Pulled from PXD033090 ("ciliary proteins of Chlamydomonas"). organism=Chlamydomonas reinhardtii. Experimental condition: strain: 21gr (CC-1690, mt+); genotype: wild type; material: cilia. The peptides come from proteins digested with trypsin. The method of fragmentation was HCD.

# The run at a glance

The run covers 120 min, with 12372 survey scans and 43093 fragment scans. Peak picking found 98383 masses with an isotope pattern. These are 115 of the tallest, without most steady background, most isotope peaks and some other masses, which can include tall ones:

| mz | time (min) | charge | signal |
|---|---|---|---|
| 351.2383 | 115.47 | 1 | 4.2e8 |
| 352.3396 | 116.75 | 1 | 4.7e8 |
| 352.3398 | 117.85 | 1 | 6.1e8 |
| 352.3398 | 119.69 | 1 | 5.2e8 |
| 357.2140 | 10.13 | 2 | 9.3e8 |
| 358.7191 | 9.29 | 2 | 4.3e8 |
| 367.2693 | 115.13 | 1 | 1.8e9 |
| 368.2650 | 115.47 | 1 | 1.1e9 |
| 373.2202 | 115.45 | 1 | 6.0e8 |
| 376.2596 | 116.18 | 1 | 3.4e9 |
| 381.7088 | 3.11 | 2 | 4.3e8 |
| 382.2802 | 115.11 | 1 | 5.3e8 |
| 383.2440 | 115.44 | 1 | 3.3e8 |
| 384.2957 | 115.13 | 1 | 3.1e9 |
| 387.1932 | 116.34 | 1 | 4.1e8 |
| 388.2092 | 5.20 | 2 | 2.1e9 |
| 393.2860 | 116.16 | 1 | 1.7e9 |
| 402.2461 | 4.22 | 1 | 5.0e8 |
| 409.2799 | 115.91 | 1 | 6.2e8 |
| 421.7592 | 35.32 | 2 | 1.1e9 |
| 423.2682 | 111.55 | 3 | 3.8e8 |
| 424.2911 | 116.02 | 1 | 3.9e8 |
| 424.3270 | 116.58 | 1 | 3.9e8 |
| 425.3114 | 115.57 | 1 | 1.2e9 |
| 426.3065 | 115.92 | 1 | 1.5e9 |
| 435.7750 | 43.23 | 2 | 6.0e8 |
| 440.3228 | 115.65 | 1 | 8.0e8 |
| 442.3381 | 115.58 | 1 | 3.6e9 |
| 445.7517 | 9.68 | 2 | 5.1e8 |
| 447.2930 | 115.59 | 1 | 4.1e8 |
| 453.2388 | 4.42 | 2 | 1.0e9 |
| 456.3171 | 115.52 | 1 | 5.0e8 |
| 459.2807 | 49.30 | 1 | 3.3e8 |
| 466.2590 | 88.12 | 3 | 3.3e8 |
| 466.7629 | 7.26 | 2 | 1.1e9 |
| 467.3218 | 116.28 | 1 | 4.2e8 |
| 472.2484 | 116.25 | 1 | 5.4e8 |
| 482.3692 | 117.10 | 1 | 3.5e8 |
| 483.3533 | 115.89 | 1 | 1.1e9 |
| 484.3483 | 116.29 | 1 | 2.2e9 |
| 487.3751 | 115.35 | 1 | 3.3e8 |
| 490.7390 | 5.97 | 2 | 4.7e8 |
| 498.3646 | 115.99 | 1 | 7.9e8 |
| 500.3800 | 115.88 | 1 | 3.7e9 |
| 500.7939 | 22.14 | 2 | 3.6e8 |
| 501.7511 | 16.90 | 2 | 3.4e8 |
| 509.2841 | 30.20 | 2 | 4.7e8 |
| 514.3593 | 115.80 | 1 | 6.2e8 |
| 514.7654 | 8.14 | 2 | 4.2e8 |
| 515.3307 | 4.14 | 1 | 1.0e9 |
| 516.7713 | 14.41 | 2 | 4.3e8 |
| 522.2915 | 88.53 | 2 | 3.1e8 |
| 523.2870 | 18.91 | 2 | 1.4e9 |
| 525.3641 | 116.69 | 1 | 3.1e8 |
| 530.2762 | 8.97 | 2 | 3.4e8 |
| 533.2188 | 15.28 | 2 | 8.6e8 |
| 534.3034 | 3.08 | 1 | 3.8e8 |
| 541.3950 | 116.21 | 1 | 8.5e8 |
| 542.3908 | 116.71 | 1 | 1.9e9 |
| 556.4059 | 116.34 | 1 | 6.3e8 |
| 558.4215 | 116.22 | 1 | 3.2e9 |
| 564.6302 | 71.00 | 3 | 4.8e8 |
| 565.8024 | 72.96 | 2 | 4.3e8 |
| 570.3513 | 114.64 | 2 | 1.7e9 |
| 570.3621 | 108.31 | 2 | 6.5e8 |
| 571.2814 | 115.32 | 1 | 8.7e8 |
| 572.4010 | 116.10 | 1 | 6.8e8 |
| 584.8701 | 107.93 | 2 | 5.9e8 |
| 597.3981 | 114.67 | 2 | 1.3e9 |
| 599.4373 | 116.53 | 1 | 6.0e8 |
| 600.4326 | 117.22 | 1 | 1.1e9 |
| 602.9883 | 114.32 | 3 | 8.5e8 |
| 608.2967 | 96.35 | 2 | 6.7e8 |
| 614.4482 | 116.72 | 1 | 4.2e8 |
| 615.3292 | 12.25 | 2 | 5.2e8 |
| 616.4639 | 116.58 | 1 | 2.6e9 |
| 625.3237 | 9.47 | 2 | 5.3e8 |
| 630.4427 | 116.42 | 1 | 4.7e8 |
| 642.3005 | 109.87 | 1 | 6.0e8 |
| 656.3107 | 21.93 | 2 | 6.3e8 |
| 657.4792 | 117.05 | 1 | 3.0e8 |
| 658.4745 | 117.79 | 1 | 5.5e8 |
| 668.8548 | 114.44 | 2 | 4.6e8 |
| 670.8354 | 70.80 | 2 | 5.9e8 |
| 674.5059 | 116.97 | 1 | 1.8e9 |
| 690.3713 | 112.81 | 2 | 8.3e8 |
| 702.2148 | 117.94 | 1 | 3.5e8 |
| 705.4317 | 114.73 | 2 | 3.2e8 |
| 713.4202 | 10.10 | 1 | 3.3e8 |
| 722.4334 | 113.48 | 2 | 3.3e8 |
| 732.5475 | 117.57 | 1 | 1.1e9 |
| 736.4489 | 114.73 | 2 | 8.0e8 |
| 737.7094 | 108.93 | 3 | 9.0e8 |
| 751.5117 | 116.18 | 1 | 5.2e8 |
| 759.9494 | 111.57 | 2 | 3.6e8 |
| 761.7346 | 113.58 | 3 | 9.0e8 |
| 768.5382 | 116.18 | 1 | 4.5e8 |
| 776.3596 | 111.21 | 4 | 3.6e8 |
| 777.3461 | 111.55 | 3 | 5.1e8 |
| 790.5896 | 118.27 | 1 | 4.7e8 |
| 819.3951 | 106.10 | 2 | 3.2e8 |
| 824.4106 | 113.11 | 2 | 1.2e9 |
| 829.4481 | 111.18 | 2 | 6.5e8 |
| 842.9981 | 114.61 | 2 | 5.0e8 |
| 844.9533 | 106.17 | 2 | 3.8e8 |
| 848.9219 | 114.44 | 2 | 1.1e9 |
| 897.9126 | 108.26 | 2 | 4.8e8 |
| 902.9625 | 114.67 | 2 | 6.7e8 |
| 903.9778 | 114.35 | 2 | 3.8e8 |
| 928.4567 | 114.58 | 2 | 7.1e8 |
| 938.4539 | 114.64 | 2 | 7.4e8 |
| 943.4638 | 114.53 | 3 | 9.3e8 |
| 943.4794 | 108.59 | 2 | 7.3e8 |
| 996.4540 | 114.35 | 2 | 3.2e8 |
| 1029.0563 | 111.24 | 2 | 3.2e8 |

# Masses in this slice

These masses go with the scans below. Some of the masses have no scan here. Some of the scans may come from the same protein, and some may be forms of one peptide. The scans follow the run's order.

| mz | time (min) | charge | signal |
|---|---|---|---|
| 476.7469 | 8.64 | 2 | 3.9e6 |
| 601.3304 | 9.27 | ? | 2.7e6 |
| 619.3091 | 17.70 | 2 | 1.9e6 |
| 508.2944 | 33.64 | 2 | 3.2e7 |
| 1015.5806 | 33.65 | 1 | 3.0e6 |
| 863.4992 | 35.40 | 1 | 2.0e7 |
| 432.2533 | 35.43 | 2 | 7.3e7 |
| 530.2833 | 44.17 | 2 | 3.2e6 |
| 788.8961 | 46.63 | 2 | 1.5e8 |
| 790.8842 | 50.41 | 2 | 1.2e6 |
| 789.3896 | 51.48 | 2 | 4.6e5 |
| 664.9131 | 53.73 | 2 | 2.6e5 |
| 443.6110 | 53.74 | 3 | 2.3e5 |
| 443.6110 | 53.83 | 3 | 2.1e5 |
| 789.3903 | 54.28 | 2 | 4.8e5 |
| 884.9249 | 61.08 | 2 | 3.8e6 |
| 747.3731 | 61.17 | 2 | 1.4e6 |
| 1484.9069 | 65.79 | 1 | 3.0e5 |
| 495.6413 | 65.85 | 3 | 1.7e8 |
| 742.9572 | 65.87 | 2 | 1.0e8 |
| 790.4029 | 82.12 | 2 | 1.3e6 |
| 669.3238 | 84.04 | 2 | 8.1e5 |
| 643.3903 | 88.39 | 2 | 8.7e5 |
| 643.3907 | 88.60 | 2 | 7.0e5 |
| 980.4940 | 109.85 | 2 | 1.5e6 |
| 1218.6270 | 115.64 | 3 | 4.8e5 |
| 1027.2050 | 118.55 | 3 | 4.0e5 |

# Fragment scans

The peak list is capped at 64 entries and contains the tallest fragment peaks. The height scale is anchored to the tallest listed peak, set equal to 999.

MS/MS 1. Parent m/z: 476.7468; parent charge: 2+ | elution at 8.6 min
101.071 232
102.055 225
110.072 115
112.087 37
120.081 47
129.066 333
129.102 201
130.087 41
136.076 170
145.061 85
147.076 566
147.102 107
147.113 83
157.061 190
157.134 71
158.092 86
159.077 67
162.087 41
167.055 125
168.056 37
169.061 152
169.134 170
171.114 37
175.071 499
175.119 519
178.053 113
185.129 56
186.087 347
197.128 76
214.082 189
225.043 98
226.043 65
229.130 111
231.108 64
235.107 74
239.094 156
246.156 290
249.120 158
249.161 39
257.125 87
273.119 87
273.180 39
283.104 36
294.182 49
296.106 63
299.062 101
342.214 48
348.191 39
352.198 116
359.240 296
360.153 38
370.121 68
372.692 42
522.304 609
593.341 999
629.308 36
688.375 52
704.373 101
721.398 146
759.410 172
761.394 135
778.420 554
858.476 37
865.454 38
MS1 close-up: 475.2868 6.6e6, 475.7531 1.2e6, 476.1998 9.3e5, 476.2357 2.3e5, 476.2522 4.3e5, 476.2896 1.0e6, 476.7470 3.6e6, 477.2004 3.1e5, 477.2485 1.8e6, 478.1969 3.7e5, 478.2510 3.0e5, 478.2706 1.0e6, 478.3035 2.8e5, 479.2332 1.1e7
Match: SSGQAYIAR
Estimated probability: 0.99
Not ruled out: nothing close
Source protein: Uncharacterized protein (CHLRE_09g392867v5, A0A2K3DCH9)
Peaks accounted for: 175.119 (y1 +R), 246.156 (y2 +A), 359.240 (y3 +I), 522.304 (y4 +Y), 593.341 (y5 +A), 721.398 (y6 +Q), 778.420 (y7 +G), 865.454 (y8 +S), 175.071 (b2 +SS), 360.153 (b4 +GQ), 158.092 (y1-17), 229.130 (y2-17), 342.214 (y3-17), 704.373 (y6-17), 761.394 (y7-17), 157.061 (b2-18), 214.082 (b3-18), 147.076 (a2), 145.061 (int(SG)), 157.134 (int(IA-28)), 185.129 (int(IA)), 186.087 (int(GQ)), 235.107 (int(AY)), 257.125 (int(GQA)), 273.119 (int(SGQ)), 348.191 (int(AYI)), 101.071 (Imm-Q), 112.087 (Imm-R-17), 136.076 (Imm-Y)

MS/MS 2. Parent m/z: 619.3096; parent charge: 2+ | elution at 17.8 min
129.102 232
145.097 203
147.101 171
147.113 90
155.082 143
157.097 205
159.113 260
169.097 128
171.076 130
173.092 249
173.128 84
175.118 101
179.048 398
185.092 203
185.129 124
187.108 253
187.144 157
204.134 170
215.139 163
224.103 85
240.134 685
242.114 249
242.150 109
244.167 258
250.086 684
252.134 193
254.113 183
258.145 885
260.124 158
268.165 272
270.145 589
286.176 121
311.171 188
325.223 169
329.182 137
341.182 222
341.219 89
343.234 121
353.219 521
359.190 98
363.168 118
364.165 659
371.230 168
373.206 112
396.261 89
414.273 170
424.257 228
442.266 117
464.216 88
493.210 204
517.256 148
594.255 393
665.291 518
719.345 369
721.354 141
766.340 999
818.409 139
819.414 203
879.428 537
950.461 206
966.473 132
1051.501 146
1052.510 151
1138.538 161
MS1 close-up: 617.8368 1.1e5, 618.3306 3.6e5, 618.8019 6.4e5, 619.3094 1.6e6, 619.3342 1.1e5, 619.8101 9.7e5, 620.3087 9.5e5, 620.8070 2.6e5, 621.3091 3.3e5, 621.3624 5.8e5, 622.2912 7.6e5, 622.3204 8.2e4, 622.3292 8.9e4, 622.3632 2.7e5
Match: VSTALTATEC(cam)GK
Estimated probability: 0.99
Not ruled out: nothing close
Source protein: Uncharacterized protein (CHLRE_09g392867v5, A0A2K3DCH9)
Peaks accounted for: 147.113 (y1 +K), 204.134 (y2 +G), 364.165 (y3 +C(cam)), 493.210 (y4 +E), 594.255 (y5 +T), 665.291 (y6 +A), 766.340 (y7 +T), 879.428 (y8 +L), 950.461 (y9 +A), 1051.501 (y10 +T), 1138.538 (y11 +S), 187.108 (b2 +VS), 359.190 (b4 +TA), 129.102 (y1-18), 517.256 (y10-18^2), 169.097 (b2-18), 270.145 (b3-18), 341.182 (b4-18), 159.113 (a2), 242.114 (int(STA-18)), 260.124 (int(STA)), 268.165 (int(TAL-18)), 286.176 (int(TAL)), 373.206 (int(STAL)), 1052.510 (y10 M+1)

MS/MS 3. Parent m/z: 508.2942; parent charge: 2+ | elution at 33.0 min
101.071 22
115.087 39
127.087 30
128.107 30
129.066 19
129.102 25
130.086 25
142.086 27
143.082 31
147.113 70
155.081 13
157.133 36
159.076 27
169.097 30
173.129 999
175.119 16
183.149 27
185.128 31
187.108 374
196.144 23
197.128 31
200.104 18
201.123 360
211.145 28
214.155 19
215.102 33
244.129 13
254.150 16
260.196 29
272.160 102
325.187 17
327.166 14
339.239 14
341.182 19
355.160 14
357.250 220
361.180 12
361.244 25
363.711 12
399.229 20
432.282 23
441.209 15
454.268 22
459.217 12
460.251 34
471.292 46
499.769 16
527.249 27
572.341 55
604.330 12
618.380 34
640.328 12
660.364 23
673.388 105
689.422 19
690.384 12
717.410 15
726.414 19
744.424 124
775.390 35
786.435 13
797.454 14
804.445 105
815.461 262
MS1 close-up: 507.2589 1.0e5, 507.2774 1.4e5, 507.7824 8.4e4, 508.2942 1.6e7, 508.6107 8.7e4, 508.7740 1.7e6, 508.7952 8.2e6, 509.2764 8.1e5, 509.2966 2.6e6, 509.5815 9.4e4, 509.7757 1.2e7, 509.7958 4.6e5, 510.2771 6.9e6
Match: SLAATTNPLK
Estimated probability: 0.99
Not ruled out: nothing close
Source protein: Uncharacterized protein (CHLRE_09g392867v5, A0A2K3DCH9)
Peaks accounted for: 147.113 (y1 +K), 260.196 (y2 +L), 357.250 (y3 +P), 471.292 (y4 +N), 572.341 (y5 +T), 673.388 (y6 +T), 744.424 (y7 +A), 815.461 (y8 +A), 201.123 (b2 +SL), 272.160 (b3 +A), 129.102 (y1-18), 130.086 (y1-17), 339.239 (y3-18), 454.268 (y4-17), 726.414 (y7-18), 363.711 (y7-18^2), 797.454 (y8-18), 399.229 (y8-18^2), 254.150 (b3-18), 325.187 (b4-18), 173.129 (a2), 115.087 (int(AA-28)), 143.082 (int(AA)), 157.133 (int(LA-28)), 183.149 (int(PL-28)), 185.128 (int(LA)), 211.145 (int(PL)), 244.129 (int(AAT))

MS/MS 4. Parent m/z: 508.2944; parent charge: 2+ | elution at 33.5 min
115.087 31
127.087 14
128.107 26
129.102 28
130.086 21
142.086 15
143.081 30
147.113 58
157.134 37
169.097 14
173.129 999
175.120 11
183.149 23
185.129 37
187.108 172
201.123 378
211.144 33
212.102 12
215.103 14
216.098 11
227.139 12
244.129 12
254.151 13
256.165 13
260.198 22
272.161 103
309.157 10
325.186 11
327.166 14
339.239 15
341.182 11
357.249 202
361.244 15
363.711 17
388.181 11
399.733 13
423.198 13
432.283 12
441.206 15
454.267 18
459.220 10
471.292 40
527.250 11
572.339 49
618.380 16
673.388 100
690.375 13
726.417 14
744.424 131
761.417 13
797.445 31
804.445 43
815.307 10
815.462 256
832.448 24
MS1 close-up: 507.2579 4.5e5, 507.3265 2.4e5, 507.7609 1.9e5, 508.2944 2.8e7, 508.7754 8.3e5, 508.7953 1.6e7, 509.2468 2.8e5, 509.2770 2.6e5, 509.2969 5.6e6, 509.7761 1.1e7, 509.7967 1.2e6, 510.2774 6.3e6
Same precursor as scan 3. Recurring here: scan 3's y1, y2, y3, y4, y5, y6, y7 and y8.
Match: SLAATTNPLK
Estimated probability: 0.99
Not ruled out: nothing close
Source protein: Uncharacterized protein (CHLRE_09g392867v5, A0A2K3DCH9)
Peaks accounted for: 147.113 (y1 +K), 260.198 (y2 +L), 357.249 (y3 +P), 471.292 (y4 +N), 572.339 (y5 +T), 673.388 (y6 +T), 744.424 (y7 +A), 815.462 (y8 +A), 201.123 (b2 +SL), 272.161 (b3 +A), 129.102 (y1-18), 130.086 (y1-17), 339.239 (y3-18), 454.267 (y4-17), 726.417 (y7-18), 363.711 (y7-18^2), 797.445 (y8-18), 254.151 (b3-18), 325.186 (b4-18), 173.129 (a2), 115.087 (int(AA-28)), 143.081 (int(AA)), 157.134 (int(LA-28)), 183.149 (int(PL-28)), 185.129 (int(LA)), 211.144 (int(PL)), 212.102 (int(NP)), 216.098 (int(TN)), 244.129 (int(AAT)), 256.165 (int(LAA)), 388.181 (int(ATTN))

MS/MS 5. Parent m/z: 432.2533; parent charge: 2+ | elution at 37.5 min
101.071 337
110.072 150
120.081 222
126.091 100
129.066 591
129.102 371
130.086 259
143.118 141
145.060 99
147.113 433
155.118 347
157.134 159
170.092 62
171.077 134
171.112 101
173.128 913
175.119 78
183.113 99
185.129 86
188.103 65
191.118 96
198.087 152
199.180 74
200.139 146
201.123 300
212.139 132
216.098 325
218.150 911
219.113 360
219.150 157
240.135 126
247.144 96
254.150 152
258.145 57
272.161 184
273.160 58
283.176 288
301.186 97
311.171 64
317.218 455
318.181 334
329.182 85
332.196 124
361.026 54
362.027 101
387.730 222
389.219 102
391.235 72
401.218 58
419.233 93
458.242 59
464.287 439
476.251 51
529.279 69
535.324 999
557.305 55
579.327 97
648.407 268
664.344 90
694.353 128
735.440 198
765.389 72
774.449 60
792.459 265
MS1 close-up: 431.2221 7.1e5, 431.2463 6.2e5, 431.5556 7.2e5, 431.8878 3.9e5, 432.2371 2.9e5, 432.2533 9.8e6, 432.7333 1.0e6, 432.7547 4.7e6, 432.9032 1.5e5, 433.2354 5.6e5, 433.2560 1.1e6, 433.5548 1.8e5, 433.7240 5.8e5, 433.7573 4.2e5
Match: AGSLAFVAK
Estimated probability: 0.99
Not ruled out: nothing close
Source protein: Uncharacterized protein (CHLRE_09g392867v5, A0A2K3DCH9)
Peaks accounted for: 147.113 (y1 +K), 218.150 (y2 +A), 317.218 (y3 +V), 464.287 (y4 +F), 535.324 (y5 +A), 648.407 (y6 +L), 735.440 (y7 +S), 792.459 (y8 +G), 129.066 (b2 +AG), 216.098 (b3 +S), 329.182 (b4 +L), 129.102 (y1-18), 130.086 (y1-17), 200.139 (y2-18), 201.123 (y2-17), 774.449 (y8-18), 387.730 (y8-18^2), 198.087 (b3-18), 311.171 (b4-18), 529.279 (b6-18), 101.071 (a2), 188.103 (a3), 301.186 (a4), 143.118 (int(VA-28)), 145.060 (int(GS)), 157.134 (int(LA-28)), 171.112 (int(VA)), 185.129 (int(LA)), 191.118 (int(AF-28)), 219.113 (int(AF)), 219.150 (int(FV-28)), 240.135 (int(GSL-18)), 247.144 (int(FV)), 254.150 (int(SLA-18)), 258.145 (int(GSL)), 272.161 (int(SLA)), 318.181 (int(AFV)), 332.196 (int(LAF)), 389.219 (int(AFVA)), 120.081 (Imm-F)

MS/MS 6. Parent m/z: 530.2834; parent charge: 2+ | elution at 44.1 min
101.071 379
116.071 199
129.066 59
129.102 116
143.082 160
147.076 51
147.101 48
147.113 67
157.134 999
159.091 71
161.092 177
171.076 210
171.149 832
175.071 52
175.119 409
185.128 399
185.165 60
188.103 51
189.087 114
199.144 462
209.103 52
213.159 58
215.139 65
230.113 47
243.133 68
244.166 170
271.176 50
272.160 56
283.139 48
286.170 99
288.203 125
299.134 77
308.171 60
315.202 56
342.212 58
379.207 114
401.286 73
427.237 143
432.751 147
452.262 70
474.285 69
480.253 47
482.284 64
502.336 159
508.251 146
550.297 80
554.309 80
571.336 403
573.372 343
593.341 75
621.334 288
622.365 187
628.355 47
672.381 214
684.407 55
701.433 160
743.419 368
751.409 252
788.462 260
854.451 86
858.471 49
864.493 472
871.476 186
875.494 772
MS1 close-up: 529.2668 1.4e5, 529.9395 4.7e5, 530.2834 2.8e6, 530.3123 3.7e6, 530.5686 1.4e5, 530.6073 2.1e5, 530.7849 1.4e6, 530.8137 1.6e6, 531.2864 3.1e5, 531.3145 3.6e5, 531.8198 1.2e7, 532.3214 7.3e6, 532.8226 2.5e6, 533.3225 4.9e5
Match: STQATPWLR
Estimated probability: 0.99
Not ruled out: nothing close
Source protein: Uncharacterized protein (CHLRE_09g392867v5, A0A2K3DCH9)
Peaks accounted for: 175.119 (y1 +R), 288.203 (y2 +L), 474.285 (y3 +W), 571.336 (y4 +P), 286.170 (y4^2), 672.381 (y5 +T), 743.419 (y6 +A), 871.476 (y7 +Q), 189.087 (b2 +ST), 271.176 (y2-17), 554.309 (y4-17), 854.451 (y7-17), 427.237 (y7-18^2), 171.076 (b2-18), 299.134 (b3-18), 161.092 (a2), 101.071 (Imm-Q), 159.091 (Imm-W)

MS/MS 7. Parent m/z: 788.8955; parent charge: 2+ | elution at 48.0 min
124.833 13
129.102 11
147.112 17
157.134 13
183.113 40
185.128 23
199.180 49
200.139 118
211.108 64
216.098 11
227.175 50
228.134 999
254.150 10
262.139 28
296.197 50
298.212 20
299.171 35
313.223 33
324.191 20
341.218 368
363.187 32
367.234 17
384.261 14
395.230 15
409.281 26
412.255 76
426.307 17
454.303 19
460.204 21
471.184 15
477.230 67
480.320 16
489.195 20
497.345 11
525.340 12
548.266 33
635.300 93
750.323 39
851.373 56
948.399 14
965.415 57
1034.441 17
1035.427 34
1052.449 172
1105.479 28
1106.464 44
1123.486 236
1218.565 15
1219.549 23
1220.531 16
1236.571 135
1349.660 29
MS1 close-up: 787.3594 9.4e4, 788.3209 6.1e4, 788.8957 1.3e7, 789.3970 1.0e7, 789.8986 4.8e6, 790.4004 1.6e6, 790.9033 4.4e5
Match: INILASNTDSANTDK
Estimated probability: 0.99
Not ruled out: nothing close
Source protein: Uncharacterized protein (CHLRE_09g392867v5, A0A2K3DCH9)
Peaks accounted for: 147.112 (y1 +K), 262.139 (y2 +D), 363.187 (y3 +T), 477.230 (y4 +N), 548.266 (y5 +A), 635.300 (y6 +S), 750.323 (y7 +D), 851.373 (y8 +T), 965.415 (y9 +N), 1052.449 (y10 +S), 1123.486 (y11 +A), 1236.571 (y12 +L), 1349.660 (y13 +I), 228.134 (b2 +IN), 341.218 (b3 +I), 454.303 (b4 +L), 525.340 (b5 +A), 129.102 (y1-18), 460.204 (y4-17), 948.399 (y9-17), 1034.441 (y10-18), 1035.427 (y10-17), 1105.479 (y11-18), 1106.464 (y11-17), 1218.565 (y12-18), 1219.549 (y12-17), 211.108 (b2-17), 324.191 (b3-17), 200.139 (a2), 313.223 (a3), 426.307 (a4), 497.345 (a5), 157.134 (int(LA-28)), 185.128 (int(LA)), 199.180 (int(IL-28)), 216.098 (int(NT)), 227.175 (int(IL)), 298.212 (int(ILA)), 412.255 (int(NILA))

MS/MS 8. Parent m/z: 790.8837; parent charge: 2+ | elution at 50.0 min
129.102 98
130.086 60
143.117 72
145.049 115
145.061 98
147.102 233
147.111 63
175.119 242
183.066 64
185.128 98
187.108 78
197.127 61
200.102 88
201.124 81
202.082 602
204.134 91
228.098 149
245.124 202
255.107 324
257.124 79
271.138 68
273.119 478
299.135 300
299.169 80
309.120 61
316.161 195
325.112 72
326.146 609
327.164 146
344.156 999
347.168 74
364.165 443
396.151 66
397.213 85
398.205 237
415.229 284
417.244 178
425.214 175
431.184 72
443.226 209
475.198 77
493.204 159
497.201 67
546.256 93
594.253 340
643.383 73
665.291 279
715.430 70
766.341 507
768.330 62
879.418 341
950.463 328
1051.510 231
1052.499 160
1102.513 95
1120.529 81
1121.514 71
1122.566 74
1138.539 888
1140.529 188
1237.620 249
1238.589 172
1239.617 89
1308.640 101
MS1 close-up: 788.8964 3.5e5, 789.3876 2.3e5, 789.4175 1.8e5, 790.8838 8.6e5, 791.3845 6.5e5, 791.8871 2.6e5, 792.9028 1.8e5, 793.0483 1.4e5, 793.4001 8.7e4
Compared with scan 2, this peptide measures about 343.15 Da heavier. Shared peaks include that scan's y4, y5, y6, y7, y8, y9, y10 and y11.
Match: SGGAAVSTALTATEC(cam)GK
Estimated probability: 0.99
Not ruled out: nothing close
Source protein: Uncharacterized protein (CHLRE_09g392867v5, A0A2K3DCH9)
Peaks accounted for: 147.111 (y1 +K), 204.134 (y2 +G), 364.165 (y3 +C(cam)), 493.204 (y4 +E), 594.253 (y5 +T), 665.291 (y6 +A), 766.341 (y7 +T), 879.418 (y8 +L), 950.463 (y9 +A), 1051.510 (y10 +T), 1138.539 (y11 +S), 1237.620 (y12 +V), 1308.640 (y13 +A), 145.061 (b2 +SG), 202.082 (b3 +G), 273.119 (b4 +A), 344.156 (b5 +A), 443.226 (b6 +V), 129.102 (y1-18), 130.086 (y1-17), 187.108 (y2-17), 475.198 (y4-18), 1120.529 (y11-18), 1121.514 (y11-17), 255.107 (b4-18), 326.146 (b5-18), 425.214 (b6-18), 245.124 (a4), 316.161 (a5), 415.229 (a6), 185.128 (int(AL)), 200.102 (int(GAA)), 257.124 (int(GGAA)), 299.169 (int(GAAV))

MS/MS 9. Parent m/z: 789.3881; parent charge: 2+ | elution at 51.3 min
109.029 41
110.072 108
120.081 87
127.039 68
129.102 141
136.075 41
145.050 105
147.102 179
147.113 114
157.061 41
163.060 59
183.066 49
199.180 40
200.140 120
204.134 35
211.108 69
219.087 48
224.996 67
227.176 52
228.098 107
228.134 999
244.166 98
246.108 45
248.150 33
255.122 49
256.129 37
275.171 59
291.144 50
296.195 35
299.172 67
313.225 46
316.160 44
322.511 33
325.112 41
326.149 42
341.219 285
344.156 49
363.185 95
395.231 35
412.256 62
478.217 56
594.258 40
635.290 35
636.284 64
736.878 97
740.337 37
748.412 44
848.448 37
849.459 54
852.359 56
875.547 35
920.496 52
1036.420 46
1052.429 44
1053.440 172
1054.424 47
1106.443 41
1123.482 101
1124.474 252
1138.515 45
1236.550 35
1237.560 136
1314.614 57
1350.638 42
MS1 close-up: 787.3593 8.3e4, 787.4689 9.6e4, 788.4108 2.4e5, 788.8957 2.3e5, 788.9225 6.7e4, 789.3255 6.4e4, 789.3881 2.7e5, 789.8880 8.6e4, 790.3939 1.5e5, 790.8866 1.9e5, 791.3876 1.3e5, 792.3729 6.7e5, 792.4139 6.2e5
Relative to scan 7, this peptide measures about 0.99 Da heavier. Shared peaks include scan 7's b2, b3, y1 and y3. Moved by the same mass: scan 7's y4 to 478.217, y6 to 636.284, y8 to 852.359, y10 to 1053.440, y11 to 1124.474.
Match: INILASNTDSAN(deam)TDK
Estimated probability: 0.98
Not ruled out: nothing close
Source protein: Uncharacterized protein (CHLRE_09g392867v5, A0A2K3DCH9)
Peaks accounted for: 147.113 (y1 +K), 363.185 (y3 +TD), 478.217 (y4 +N(deam)), 636.284 (y6 +SA), 852.359 (y8 +TD), 1053.440 (y10 +SN), 1124.474 (y11 +A), 1237.560 (y12 +L), 1350.638 (y13 +I), 228.134 (b2 +IN), 341.219 (b3 +I), 129.102 (y1-18), 211.108 (b2-17), 200.140 (a2), 313.225 (a3), 199.180 (int(IL-28)), 227.176 (int(IL)), 412.256 (int(NILA))

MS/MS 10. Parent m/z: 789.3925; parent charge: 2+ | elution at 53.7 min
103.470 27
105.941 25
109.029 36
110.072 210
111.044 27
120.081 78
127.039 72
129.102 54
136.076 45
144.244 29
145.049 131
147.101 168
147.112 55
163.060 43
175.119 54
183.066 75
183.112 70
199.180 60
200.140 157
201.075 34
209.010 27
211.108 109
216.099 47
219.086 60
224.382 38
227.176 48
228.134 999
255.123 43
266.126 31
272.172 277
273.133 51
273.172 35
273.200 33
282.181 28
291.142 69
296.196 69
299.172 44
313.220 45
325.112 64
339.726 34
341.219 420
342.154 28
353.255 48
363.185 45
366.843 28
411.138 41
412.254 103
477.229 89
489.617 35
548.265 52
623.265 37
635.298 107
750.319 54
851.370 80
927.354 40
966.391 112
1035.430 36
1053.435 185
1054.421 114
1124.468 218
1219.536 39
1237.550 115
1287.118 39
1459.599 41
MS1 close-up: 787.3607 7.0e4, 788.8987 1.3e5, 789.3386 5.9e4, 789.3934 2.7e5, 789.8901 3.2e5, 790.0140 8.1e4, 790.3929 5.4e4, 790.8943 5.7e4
The same precursor as scan 9, but 2 min later. A modification may sit on another residue here, which would move the fragments between the two sites. Shared peaks include scan 9's b2, b3, y1, y3, y10, y11 and y12.
Match: INILASN(deam)TDSANTDK
Estimated probability: 0.90
Not ruled out: nothing close
Source protein: Uncharacterized protein (CHLRE_09g392867v5, A0A2K3DCH9)
Peaks accounted for: 147.112 (y1 +K), 363.185 (y3 +TD), 477.229 (y4 +N), 548.265 (y5 +A), 635.298 (y6 +S), 750.319 (y7 +D), 851.370 (y8 +T), 966.391 (y9 +N(deam)), 1053.435 (y10 +S), 1124.468 (y11 +A), 1237.550 (y12 +L), 228.134 (b2 +IN), 341.219 (b3 +I), 129.102 (y1-18), 1035.430 (y10-18), 1219.536 (y12-18), 211.108 (b2-17), 200.140 (a2), 313.220 (a3), 199.180 (int(IL-28)), 216.099 (int(NT)), 227.176 (int(IL)), 412.254 (int(NILA))

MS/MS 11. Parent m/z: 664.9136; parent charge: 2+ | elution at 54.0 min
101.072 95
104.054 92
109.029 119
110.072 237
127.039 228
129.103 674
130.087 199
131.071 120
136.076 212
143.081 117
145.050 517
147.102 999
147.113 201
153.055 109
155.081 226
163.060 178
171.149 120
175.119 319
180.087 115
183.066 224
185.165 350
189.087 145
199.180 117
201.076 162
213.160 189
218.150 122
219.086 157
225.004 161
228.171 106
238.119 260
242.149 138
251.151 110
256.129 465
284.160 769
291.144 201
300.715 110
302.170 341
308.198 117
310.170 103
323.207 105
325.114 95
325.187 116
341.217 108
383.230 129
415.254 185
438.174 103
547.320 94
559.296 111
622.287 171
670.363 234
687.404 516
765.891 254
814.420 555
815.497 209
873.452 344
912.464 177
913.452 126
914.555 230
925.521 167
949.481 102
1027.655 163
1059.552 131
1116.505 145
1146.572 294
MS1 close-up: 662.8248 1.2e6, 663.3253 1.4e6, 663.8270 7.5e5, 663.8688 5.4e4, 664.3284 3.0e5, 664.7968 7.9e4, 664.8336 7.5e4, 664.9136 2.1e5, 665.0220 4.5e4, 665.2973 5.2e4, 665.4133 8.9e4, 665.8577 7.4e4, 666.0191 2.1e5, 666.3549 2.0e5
Match: STLIVKPTIASAK
Estimated probability: 0.99
Not ruled out: nothing close
Source protein: Uncharacterized protein (CHLRE_09g392867v5, A0A2K3DCH9)
Peaks accounted for: 147.113 (y1 +K), 218.150 (y2 +A), 687.404 (y7), 815.497 (y8 +K), 1027.655 (y10 +IV), 189.087 (b2 +ST), 302.170 (b3 +L), 415.254 (b4 +I), 129.103 (y1-18), 130.087 (y1-17), 284.160 (b3-18), 383.230 (int(PTIA))

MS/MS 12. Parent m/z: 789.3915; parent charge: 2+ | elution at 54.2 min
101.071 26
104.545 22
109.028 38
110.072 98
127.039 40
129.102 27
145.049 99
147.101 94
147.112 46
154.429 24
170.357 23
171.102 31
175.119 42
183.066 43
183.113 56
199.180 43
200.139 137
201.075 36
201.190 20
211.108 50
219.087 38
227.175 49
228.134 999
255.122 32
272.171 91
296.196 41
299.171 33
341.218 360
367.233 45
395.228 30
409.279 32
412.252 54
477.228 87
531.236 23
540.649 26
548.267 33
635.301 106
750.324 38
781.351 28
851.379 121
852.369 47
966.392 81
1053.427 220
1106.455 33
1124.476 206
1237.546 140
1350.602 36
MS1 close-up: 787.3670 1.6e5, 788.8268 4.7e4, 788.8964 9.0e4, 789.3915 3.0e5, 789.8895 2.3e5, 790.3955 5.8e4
The same precursor as scan 10. The peaks in common include scan 10's y5, y6, y7, y8, y9, y10, y11 and y12.
Match: INILASN(deam)TDSANTDK
Estimated probability: 0.98
Not ruled out: nothing close
Source protein: Uncharacterized protein (CHLRE_09g392867v5, A0A2K3DCH9)
Peaks accounted for: 147.112 (y1 +K), 477.228 (y4 +NTD), 548.267 (y5 +A), 635.301 (y6 +S), 750.324 (y7 +D), 851.379 (y8 +T), 966.392 (y9 +N(deam)), 1053.427 (y10 +S), 1124.476 (y11 +A), 1237.546 (y12 +L), 228.134 (b2 +IN), 341.218 (b3 +I), 129.102 (y1-18), 531.236 (y5-17), 1106.455 (y11-18), 211.108 (b2-17), 200.139 (a2), 199.180 (int(IL-28)), 227.175 (int(IL)), 412.252 (int(NILA))

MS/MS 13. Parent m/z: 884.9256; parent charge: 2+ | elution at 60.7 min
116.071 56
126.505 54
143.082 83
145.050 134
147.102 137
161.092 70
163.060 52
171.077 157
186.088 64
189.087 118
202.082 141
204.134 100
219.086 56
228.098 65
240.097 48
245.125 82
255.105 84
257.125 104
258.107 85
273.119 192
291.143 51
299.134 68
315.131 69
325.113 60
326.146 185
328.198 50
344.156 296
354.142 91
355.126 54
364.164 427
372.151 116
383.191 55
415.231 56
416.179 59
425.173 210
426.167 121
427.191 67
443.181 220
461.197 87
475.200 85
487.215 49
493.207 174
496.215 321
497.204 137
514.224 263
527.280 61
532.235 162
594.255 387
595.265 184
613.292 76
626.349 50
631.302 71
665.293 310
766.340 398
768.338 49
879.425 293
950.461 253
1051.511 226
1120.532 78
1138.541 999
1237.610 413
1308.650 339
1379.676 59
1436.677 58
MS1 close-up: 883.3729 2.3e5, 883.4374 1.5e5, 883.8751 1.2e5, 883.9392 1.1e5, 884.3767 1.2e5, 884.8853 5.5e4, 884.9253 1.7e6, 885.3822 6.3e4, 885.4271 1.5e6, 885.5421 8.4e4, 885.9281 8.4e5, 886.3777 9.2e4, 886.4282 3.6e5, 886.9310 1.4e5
Against scan 8, the neutral mass is about 188.08 Da heavier. Shared peaks include that scan's y6, y7, y8, y9, y10, y11, y12 and y13. Moved by the same mass: that scan's b4 to 461.197 (b6 here), b5 to 532.235 (b7 here), b6 to 631.302 (b8 here).
Match: STSGGAAVSTALTATEC(cam)GK
Estimated probability: 0.99
Not ruled out: nothing close
Source protein: Uncharacterized protein (CHLRE_09g392867v5, A0A2K3DCH9)
Peaks accounted for: 204.134 (y2 +GK), 364.164 (y3 +C(cam)), 493.207 (y4 +E), 594.255 (y5 +T), 665.293 (y6 +A), 766.340 (y7 +T), 879.425 (y8 +L), 950.461 (y9 +A), 1051.511 (y10 +T), 1138.541 (y11 +S), 1237.610 (y12 +V), 1308.650 (y13 +A), 1379.676 (y14 +A), 189.087 (b2 +ST), 461.197 (b6), 532.235 (b7 +A), 631.302 (b8 +V), 475.200 (y4-18), 1120.532 (y11-18), 171.077 (b2-18), 258.107 (b3-18), 315.131 (b4-18), 372.151 (b5-18), 514.224 (b7-18), 613.292 (b8-18), 161.092 (a2), 143.082 (int(AA)), 186.088 (int(GGA)), 202.082 (int(SGG)), 257.125 (int(GGAA)), 273.119 (int(SGGA))

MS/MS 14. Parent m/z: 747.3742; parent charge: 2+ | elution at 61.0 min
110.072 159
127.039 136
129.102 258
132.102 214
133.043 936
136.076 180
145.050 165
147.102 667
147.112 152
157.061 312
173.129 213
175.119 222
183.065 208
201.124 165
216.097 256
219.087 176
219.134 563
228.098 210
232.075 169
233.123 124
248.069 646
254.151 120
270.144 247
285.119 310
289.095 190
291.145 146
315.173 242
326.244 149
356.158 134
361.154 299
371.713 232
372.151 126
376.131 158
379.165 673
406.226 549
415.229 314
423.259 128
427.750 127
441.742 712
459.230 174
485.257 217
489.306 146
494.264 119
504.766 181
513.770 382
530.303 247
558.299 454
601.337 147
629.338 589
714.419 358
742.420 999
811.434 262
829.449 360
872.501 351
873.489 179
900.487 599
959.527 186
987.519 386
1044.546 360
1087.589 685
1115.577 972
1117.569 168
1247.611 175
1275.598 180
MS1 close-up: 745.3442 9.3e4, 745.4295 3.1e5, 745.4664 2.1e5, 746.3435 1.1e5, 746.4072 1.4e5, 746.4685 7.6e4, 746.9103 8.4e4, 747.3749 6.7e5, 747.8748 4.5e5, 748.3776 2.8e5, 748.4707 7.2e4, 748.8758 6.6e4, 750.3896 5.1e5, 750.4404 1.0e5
Match: RGSGTVALSASGAC(cam)SL
Estimated probability: 0.99
Not ruled out: nothing close
Source protein: Uncharacterized protein (CHLRE_09g392867v5, A0A2K3DCH9)
Peaks accounted for: 132.102 (y1 +L), 219.134 (y2 +S), 379.165 (y3 +C(cam)), 459.230 (b5), 558.299 (b6 +V), 629.338 (b7 +A), 742.420 (b8 +L), 371.713 (b8^2), 829.449 (b9 +S), 415.229 (b9^2), 900.487 (b10 +A), 987.519 (b11 +S), 494.264 (b11^2), 1044.546 (b12 +G), 1115.577 (b13 +A), 1275.598 (b14 +C(cam)), 201.124 (y2-18), 361.154 (y3-18), 811.434 (b9-18), 406.226 (b9-18^2), 441.742 (b10-18^2), 485.257 (b11-18^2), 513.770 (b12-18^2), 530.303 (a6), 601.337 (a7), 959.527 (a11), 1087.589 (a13), 1247.611 (a14), 216.097 (int(ASG)), 232.075 (int(AC(cam))), 248.069 (int(C(cam)S)), 289.095 (int(GAC(cam))), 133.043 (Imm-C(cam))

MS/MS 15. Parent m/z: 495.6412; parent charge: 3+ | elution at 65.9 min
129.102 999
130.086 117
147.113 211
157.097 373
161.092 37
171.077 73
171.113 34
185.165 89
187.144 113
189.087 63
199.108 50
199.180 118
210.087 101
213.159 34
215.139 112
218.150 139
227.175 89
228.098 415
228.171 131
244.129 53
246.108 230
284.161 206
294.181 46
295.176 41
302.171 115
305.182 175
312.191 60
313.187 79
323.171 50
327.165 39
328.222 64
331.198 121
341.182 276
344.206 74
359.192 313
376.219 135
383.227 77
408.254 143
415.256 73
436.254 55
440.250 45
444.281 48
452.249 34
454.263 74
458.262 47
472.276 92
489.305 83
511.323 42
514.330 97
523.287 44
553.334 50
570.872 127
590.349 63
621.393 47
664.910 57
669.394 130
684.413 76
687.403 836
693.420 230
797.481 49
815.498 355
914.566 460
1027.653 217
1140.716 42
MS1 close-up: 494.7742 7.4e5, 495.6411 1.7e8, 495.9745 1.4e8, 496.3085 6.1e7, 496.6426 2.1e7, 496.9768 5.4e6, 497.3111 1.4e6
Compared with scan 11, the neutral mass is about 156.09 Da heavier. Shared peaks include that scan's y1, y2, y7, y8 and y10. Shifted by that mass: that scan's b3 to 458.262 (b5 here).
Match: VGSTLIVKPTIASAK
Estimated probability: 0.99
Not ruled out: nothing close
Source protein: Uncharacterized protein (CHLRE_09g392867v5, A0A2K3DCH9)
Peaks accounted for: 147.113 (y1 +K), 218.150 (y2 +A), 305.182 (y3 +S), 376.219 (y4 +A), 489.305 (y5 +I), 590.349 (y6 +T), 687.403 (y7 +P), 344.206 (y7^2), 815.498 (y8 +K), 408.254 (y8^2), 914.566 (y9 +V), 1027.653 (y10 +I), 514.330 (y10^2), 570.872 (y11^2 +L), 621.393 (y12^2 +T), 664.910 (y13^2 +S), 693.420 (y14^2 +G), 157.097 (b2 +VG), 244.129 (b3 +S), 458.262 (b5 +TL), 130.086 (y1-17), 359.192 (y4-17), 472.276 (y5-17), 669.394 (y7-18), 797.481 (y8-18), 684.413 (y14-18^2), 327.165 (b4-18), 440.250 (b5-18), 553.334 (b6-18), 129.102 (a2), 161.092 (int(ST-28)), 171.077 (int(ST-18)), 171.113 (int(PT-28)), 185.165 (int(IV-28)), 187.144 (int(TL-28)), 189.087 (int(ST)), 199.108 (int(PT)), 199.180 (int(LI-28)), 213.159 (int(IV)), 215.139 (int(TL)), 227.175 (int(LI)), 228.098 (int(GST-18)), 228.171 (int(VK)), 246.108 (int(GST)), 284.161 (int(STL-18)), 294.181 (int(PTI-18)), 302.171 (int(STL)), 312.191 (int(PTI)), 328.222 (int(TLI)), 383.227 (int(PTIA)), 415.256 (int(STLI))

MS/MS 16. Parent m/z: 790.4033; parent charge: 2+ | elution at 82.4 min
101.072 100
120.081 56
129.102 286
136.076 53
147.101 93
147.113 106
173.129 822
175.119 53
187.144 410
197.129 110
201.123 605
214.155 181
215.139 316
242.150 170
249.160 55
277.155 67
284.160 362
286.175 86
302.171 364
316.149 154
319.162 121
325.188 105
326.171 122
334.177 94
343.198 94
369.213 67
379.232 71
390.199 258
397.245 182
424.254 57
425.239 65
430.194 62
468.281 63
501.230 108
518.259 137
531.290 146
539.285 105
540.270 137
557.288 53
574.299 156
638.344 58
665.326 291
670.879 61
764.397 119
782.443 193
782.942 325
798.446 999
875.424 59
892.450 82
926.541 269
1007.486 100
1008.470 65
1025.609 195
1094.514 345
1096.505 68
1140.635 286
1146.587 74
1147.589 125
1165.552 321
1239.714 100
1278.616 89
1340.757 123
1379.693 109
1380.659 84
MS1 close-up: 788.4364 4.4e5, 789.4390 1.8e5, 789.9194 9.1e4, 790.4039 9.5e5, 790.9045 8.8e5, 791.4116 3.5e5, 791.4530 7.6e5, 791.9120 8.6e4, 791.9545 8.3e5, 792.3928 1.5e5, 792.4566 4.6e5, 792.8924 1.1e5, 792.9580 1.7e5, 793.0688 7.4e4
Match: TVTLASDQVFQAGDK
Estimated probability: 0.99
Not ruled out: nothing close
Source protein: Uncharacterized protein (CHLRE_09g392867v5, A0A2K3DCH9)
Peaks accounted for: 147.113 (y1 +K), 319.162 (y3 +GD), 390.199 (y4 +A), 518.259 (y5 +Q), 665.326 (y6 +F), 764.397 (y7 +V), 892.450 (y8 +Q), 1007.486 (y9 +D), 1094.514 (y10 +S), 1165.552 (y11 +A), 1379.693 (y13 +TL), 201.123 (b2 +TV), 302.171 (b3 +T), 129.102 (y1-18), 501.230 (y5-17), 875.424 (y8-17), 284.160 (b3-18), 397.245 (b4-18), 468.281 (b5-18), 173.129 (a2), 187.144 (int(TL-28)), 197.129 (int(TL-18)), 215.139 (int(TL)), 286.175 (int(TLA)), 430.194 (int(SDQV)), 101.072 (Imm-Q), 120.081 (Imm-F)

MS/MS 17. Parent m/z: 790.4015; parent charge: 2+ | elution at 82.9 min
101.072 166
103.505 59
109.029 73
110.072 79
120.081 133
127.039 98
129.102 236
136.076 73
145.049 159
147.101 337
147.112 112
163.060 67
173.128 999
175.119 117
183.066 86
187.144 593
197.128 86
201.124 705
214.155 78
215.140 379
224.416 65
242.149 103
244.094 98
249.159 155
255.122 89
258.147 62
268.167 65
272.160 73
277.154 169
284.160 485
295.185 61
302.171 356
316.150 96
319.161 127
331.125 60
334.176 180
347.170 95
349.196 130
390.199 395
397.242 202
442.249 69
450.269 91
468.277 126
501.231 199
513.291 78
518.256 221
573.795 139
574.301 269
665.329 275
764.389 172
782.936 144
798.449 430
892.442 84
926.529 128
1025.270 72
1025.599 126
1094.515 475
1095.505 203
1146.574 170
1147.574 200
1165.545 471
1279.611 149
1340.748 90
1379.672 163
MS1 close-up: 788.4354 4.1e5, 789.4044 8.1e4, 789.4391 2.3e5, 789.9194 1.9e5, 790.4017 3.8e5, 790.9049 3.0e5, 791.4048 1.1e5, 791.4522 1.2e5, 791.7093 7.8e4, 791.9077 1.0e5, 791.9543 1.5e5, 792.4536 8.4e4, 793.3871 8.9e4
The same precursor as scan 16. Recurring here: that scan's y4, y5, y6, y7, y8, y10, y11 and y13.
Match: TVTLASDQVFQAGDK
Estimated probability: 0.99
Not ruled out: nothing close
Source protein: Uncharacterized protein (CHLRE_09g392867v5, A0A2K3DCH9)
Peaks accounted for: 147.112 (y1 +K), 319.161 (y3 +GD), 390.199 (y4 +A), 518.256 (y5 +Q), 665.329 (y6 +F), 764.389 (y7 +V), 892.442 (y8 +Q), 1094.515 (y10 +SD), 1165.545 (y11 +A), 1379.672 (y13 +TL), 201.124 (b2 +TV), 302.171 (b3 +T), 129.102 (y1-18), 501.231 (y5-17), 284.160 (b3-18), 397.242 (b4-18), 468.277 (b5-18), 173.128 (a2), 187.144 (int(TL-28)), 197.128 (int(TL-18)), 215.140 (int(TL)), 244.094 (int(DQ)), 272.160 (int(LAS)), 331.125 (int(SDQ)), 347.170 (int(FQA)), 101.072 (Imm-Q), 120.081 (Imm-F)

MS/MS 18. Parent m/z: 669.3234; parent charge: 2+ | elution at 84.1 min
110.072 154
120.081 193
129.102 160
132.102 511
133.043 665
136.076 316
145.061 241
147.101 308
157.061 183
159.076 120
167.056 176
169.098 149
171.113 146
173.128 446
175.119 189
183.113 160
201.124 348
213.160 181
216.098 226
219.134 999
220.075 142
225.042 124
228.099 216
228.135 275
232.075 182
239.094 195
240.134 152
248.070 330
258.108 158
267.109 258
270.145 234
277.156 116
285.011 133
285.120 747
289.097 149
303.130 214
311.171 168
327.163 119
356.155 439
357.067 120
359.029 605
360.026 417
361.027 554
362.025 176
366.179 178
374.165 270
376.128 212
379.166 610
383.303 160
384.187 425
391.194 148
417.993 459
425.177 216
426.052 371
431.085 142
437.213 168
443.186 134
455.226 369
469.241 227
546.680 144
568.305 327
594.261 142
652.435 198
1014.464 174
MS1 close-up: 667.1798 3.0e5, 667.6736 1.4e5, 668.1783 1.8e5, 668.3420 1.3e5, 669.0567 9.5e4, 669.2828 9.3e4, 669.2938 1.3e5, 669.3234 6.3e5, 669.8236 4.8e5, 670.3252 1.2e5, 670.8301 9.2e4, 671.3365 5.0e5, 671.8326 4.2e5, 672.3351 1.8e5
Compared with scan 14, this peptide measures about 156.10 Da lighter. The peaks in common include that scan's y1, y2 and y3. Moved by the same mass: that scan's b5 to 303.130 (b4 here).
Match: GSGTVALSASGAC(cam)SL
Estimated probability: 0.90
Not ruled out: nothing close
Source protein: Uncharacterized protein (CHLRE_09g392867v5, A0A2K3DCH9)
Peaks accounted for: 132.102 (y1 +L), 219.134 (y2 +S), 379.166 (y3 +C(cam)), 594.261 (y6 +SGA), 145.061 (b2 +GS), 303.130 (b4 +GT), 201.124 (y2-18), 285.120 (b4-18), 384.187 (b5-18), 455.226 (b6-18), 568.305 (b7-18), 216.098 (int(ASG)), 289.097 (int(GAC(cam))), 376.128 (int(SGAC(cam))), 133.043 (Imm-C(cam))

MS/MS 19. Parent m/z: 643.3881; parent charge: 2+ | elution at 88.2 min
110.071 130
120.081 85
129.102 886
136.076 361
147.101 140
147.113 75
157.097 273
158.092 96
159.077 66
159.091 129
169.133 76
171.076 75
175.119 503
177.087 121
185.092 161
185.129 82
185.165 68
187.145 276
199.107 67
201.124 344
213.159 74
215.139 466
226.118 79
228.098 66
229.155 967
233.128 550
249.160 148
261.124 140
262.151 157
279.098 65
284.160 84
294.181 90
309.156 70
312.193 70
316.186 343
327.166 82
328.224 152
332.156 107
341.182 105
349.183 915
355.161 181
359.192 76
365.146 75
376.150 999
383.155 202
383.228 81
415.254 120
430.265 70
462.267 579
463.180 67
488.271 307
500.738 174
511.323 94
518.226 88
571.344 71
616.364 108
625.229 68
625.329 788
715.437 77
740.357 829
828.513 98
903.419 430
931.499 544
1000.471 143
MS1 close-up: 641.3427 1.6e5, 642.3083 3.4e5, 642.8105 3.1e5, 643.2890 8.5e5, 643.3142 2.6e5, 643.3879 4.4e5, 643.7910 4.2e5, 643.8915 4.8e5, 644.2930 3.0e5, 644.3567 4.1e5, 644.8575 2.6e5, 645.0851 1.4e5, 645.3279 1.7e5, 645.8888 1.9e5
Against scan 15, the neutral mass is about 199.14 Da lighter. Shared peaks include scan 15's b2. Shifted by that mass: that scan's y7 to 488.271 (y5 here), y8 to 616.364 (y6 here), y9 to 715.437 (y7 here), y10 to 828.513 (y8 here).
Match: VGSTLIVKPTIAS
Estimated probability: 0.80
Not ruled out: nothing close
Source protein: Uncharacterized protein (CHLRE_09g392867v5, A0A2K3DCH9), if the peptide is right
Peaks accounted for: 177.087 (y2 +AS), 488.271 (y5 +PTI), 616.364 (y6 +K), 715.437 (y7 +V), 828.513 (y8 +I), 157.097 (b2 +VG), 571.344 (b6), 159.077 (y2-18), 226.118 (b3-18), 327.166 (b4-18), 129.102 (a2)

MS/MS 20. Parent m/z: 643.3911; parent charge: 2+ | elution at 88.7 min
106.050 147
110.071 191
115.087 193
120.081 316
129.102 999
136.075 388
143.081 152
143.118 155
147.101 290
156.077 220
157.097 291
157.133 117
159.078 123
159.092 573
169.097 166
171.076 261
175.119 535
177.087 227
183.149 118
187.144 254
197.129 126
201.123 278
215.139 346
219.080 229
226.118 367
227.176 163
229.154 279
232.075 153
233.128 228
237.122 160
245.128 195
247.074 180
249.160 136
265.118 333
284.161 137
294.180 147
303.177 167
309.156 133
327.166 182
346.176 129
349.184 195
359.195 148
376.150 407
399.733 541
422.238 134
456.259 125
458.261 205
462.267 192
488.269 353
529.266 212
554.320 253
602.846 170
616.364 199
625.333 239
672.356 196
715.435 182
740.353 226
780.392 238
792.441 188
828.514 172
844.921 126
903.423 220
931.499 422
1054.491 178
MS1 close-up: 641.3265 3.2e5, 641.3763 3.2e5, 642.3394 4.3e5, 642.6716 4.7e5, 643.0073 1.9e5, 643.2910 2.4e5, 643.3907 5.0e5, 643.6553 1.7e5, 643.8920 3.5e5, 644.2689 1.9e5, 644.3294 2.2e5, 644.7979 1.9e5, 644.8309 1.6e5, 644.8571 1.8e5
Against scan 15, the neutral mass is about 199.13 Da lighter. The peaks in common include scan 15's b2 and b5. Moved by the same mass: scan 15's y3 to 106.050 (y1 here), y4 to 177.087 (y2 here), y7 to 488.269 (y5 here), y8 to 616.364 (y6 here), y9 to 715.435 (y7 here).
Match: VGSTLIVKPTIAS
Estimated probability: 0.99
Not ruled out: nothing close
Source protein: Uncharacterized protein (CHLRE_09g392867v5, A0A2K3DCH9)
Peaks accounted for: 106.050 (y1 +S), 177.087 (y2 +A), 488.269 (y5 +PTI), 616.364 (y6 +K), 715.435 (y7 +V), 828.514 (y8 +I), 157.097 (b2 +VG), 458.261 (b5 +STL), 159.078 (y2-18), 226.118 (b3-18), 327.166 (b4-18), 129.102 (a2), 359.195 (int(GSTL))

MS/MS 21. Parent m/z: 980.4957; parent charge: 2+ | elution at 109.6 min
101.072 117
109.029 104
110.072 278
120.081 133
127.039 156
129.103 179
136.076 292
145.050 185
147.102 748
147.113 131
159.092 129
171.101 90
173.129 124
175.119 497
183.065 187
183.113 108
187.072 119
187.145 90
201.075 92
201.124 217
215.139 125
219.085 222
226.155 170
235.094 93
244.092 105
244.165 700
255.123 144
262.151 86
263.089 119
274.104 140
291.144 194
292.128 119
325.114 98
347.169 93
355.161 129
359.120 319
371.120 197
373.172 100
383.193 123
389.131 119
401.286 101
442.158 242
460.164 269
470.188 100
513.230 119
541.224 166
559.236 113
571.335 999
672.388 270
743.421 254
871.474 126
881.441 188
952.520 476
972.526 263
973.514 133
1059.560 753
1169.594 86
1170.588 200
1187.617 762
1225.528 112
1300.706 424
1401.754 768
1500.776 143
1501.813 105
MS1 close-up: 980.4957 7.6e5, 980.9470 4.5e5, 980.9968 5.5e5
Against scan 6, the neutral mass is about 900.42 Da heavier. The peaks in common include scan 6's y1, y4, y5, y6 and y7.
Match: ADGDTVTLQSTQATPWLR
Estimated probability: 0.99
Not ruled out: nothing close
Source protein: Uncharacterized protein (CHLRE_09g392867v5, A0A2K3DCH9)
Peaks accounted for: 175.119 (y1 +R), 571.335 (y4 +PWL), 672.388 (y5 +T), 743.421 (y6 +A), 871.474 (y7 +Q), 972.526 (y8 +T), 1059.560 (y9 +S), 1187.617 (y10 +Q), 1300.706 (y11 +L), 1401.754 (y12 +T), 187.072 (b2 +AD), 244.092 (b3 +G), 359.120 (b4 +D), 460.164 (b5 +T), 559.236 (b6 +V), 1170.588 (y10-17), 442.158 (b5-18), 541.224 (b6-18), 173.129 (int(TV-28)), 183.113 (int(TV-18)), 187.145 (int(TL-28)), 201.124 (int(TV)), 215.139 (int(TL)), 274.104 (int(GDT)), 373.172 (int(GDTV)), 389.131 (int(DGDT)), 101.072 (Imm-Q), 159.092 (Imm-W)

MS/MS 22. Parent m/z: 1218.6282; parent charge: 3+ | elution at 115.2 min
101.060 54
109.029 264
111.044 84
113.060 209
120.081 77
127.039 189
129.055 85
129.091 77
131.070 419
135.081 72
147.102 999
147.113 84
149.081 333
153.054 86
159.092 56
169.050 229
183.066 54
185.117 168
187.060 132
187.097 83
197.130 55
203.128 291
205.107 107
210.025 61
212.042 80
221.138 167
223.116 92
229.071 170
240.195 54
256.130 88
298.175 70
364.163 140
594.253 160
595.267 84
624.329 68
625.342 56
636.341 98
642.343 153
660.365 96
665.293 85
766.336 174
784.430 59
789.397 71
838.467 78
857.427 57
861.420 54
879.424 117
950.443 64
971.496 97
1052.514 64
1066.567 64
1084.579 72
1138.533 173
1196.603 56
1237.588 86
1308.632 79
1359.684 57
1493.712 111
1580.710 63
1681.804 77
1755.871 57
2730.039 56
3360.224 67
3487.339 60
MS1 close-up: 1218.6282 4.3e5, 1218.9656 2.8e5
Match: ATTATTIEVTLPVTSVIWSTSGGAAVSTALTATEC(cam)GK at M+1
Estimated probability: 0.90
Not ruled out: nothing close
Source protein: Uncharacterized protein (CHLRE_09g392867v5, A0A2K3DCH9)
Peaks accounted for: 147.113 (y1 +K), 364.163 (y3 +C(cam)G), 594.253 (y5 +TE), 665.293 (y6 +A), 766.336 (y7 +T), 879.424 (y8 +L), 950.443 (y9 +A), 1138.533 (y11 +ST), 1237.588 (y12 +V), 1308.632 (y13 +A), 1493.712 (y16 +GGA), 1681.804 (y18 +TS), 660.365 (b7), 789.397 (b8 +E), 861.420 (y8-18), 256.130 (b3-18), 642.343 (b7-18), 971.496 (b10-18), 1084.579 (b11-18), 298.175 (int(PVT)), 159.092 (Imm-W)

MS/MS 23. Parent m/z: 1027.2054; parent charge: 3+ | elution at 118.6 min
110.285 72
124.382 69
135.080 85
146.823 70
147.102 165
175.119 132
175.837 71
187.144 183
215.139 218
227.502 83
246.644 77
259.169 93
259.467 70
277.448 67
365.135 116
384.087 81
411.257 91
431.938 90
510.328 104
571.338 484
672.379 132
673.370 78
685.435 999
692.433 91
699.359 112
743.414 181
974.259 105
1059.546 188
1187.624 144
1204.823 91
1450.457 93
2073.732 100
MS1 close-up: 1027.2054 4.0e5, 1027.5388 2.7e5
Compared with scan 21, this peptide measures about 1119.62 Da heavier. Recurring here: scan 21's y1, y4, y5, y6, y9 and y10.
Match: TLLTVSLGTAYADGDTVTLQSTQATPWLR
Estimated probability: 0.90
Not ruled out: nothing close
Source protein: Uncharacterized protein (CHLRE_09g392867v5, A0A2K3DCH9)
Peaks accounted for: 175.119 (y1 +R), 571.338 (y4 +PWL), 672.379 (y5 +T), 743.414 (y6 +A), 1059.546 (y9 +STQ), 1187.624 (y10 +Q), 215.139 (b2 +TL), 411.257 (b4-18), 510.328 (b5-18), 187.144 (a2)

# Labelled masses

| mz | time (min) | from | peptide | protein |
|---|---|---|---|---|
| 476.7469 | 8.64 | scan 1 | SSGQAYIAR | Uncharacterized protein (A0A2K3DCH9) |
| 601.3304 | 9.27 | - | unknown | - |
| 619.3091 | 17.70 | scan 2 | VSTALTATEC(cam)GK | Uncharacterized protein (A0A2K3DCH9) |
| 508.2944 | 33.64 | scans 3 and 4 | SLAATTNPLK | Uncharacterized protein (A0A2K3DCH9) |
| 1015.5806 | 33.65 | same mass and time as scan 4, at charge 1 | SLAATTNPLK | Uncharacterized protein (A0A2K3DCH9) |
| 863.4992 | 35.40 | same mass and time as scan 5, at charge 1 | AGSLAFVAK | Uncharacterized protein (A0A2K3DCH9) |
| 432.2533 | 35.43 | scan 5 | AGSLAFVAK | Uncharacterized protein (A0A2K3DCH9) |
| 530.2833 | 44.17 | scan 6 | STQATPWLR | Uncharacterized protein (A0A2K3DCH9) |
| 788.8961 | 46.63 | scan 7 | INILASNTDSANTDK | Uncharacterized protein (A0A2K3DCH9) |
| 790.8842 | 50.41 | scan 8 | SGGAAVSTALTATEC(cam)GK | Uncharacterized protein (A0A2K3DCH9) |
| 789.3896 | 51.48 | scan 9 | INILASNTDSAN(deam)TDK | Uncharacterized protein (A0A2K3DCH9) |
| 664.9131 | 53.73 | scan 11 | STLIVKPTIASAK | Uncharacterized protein (A0A2K3DCH9) |
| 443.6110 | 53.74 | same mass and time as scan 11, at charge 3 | STLIVKPTIASAK | Uncharacterized protein (A0A2K3DCH9) |
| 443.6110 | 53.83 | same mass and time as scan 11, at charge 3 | STLIVKPTIASAK | Uncharacterized protein (A0A2K3DCH9) |
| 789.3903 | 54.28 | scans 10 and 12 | INILASN(deam)TDSANTDK | Uncharacterized protein (A0A2K3DCH9) |
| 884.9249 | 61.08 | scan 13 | STSGGAAVSTALTATEC(cam)GK | Uncharacterized protein (A0A2K3DCH9) |
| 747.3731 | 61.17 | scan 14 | RGSGTVALSASGAC(cam)SL | Uncharacterized protein (A0A2K3DCH9) |
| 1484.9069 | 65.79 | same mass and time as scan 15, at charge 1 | VGSTLIVKPTIASAK | Uncharacterized protein (A0A2K3DCH9) |
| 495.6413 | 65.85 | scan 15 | VGSTLIVKPTIASAK | Uncharacterized protein (A0A2K3DCH9) |
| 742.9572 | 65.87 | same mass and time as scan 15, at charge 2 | VGSTLIVKPTIASAK | Uncharacterized protein (A0A2K3DCH9) |
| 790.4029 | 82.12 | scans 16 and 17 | TVTLASDQVFQAGDK | Uncharacterized protein (A0A2K3DCH9) |
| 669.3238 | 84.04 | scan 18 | GSGTVALSASGAC(cam)SL | Uncharacterized protein (A0A2K3DCH9) |
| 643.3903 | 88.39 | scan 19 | VGSTLIVKPTIAS (uncertain) | Uncharacterized protein (A0A2K3DCH9), if the peptide is right |
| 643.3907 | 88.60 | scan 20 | VGSTLIVKPTIAS | Uncharacterized protein (A0A2K3DCH9) |
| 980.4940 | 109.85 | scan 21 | ADGDTVTLQSTQATPWLR | Uncharacterized protein (A0A2K3DCH9) |
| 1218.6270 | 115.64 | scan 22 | ATTATTIEVTLPVTSVIWSTSGGAAVSTALTATEC(cam)GK at M+1 | Uncharacterized protein (A0A2K3DCH9) |
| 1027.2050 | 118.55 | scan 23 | TLLTVSLGTAYADGDTVTLQSTQATPWLR | Uncharacterized protein (A0A2K3DCH9) |

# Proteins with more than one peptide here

- Scans 1, 2, 3, 4, 5, 6, 7, 8, 9, 10, 11, 12, 13, 14, 15, 16, 17, 18, 20, 21, 22 and 23: 17 peptides of Uncharacterized protein (CHLRE_09g392867v5, A0A2K3DCH9). These scans cover residues 3071-3089, 3157-3185, 3196-3247, 3253-3268, 3277-3306 and 3314-3322 of its 4389 residues. Scan 19 may belong here too.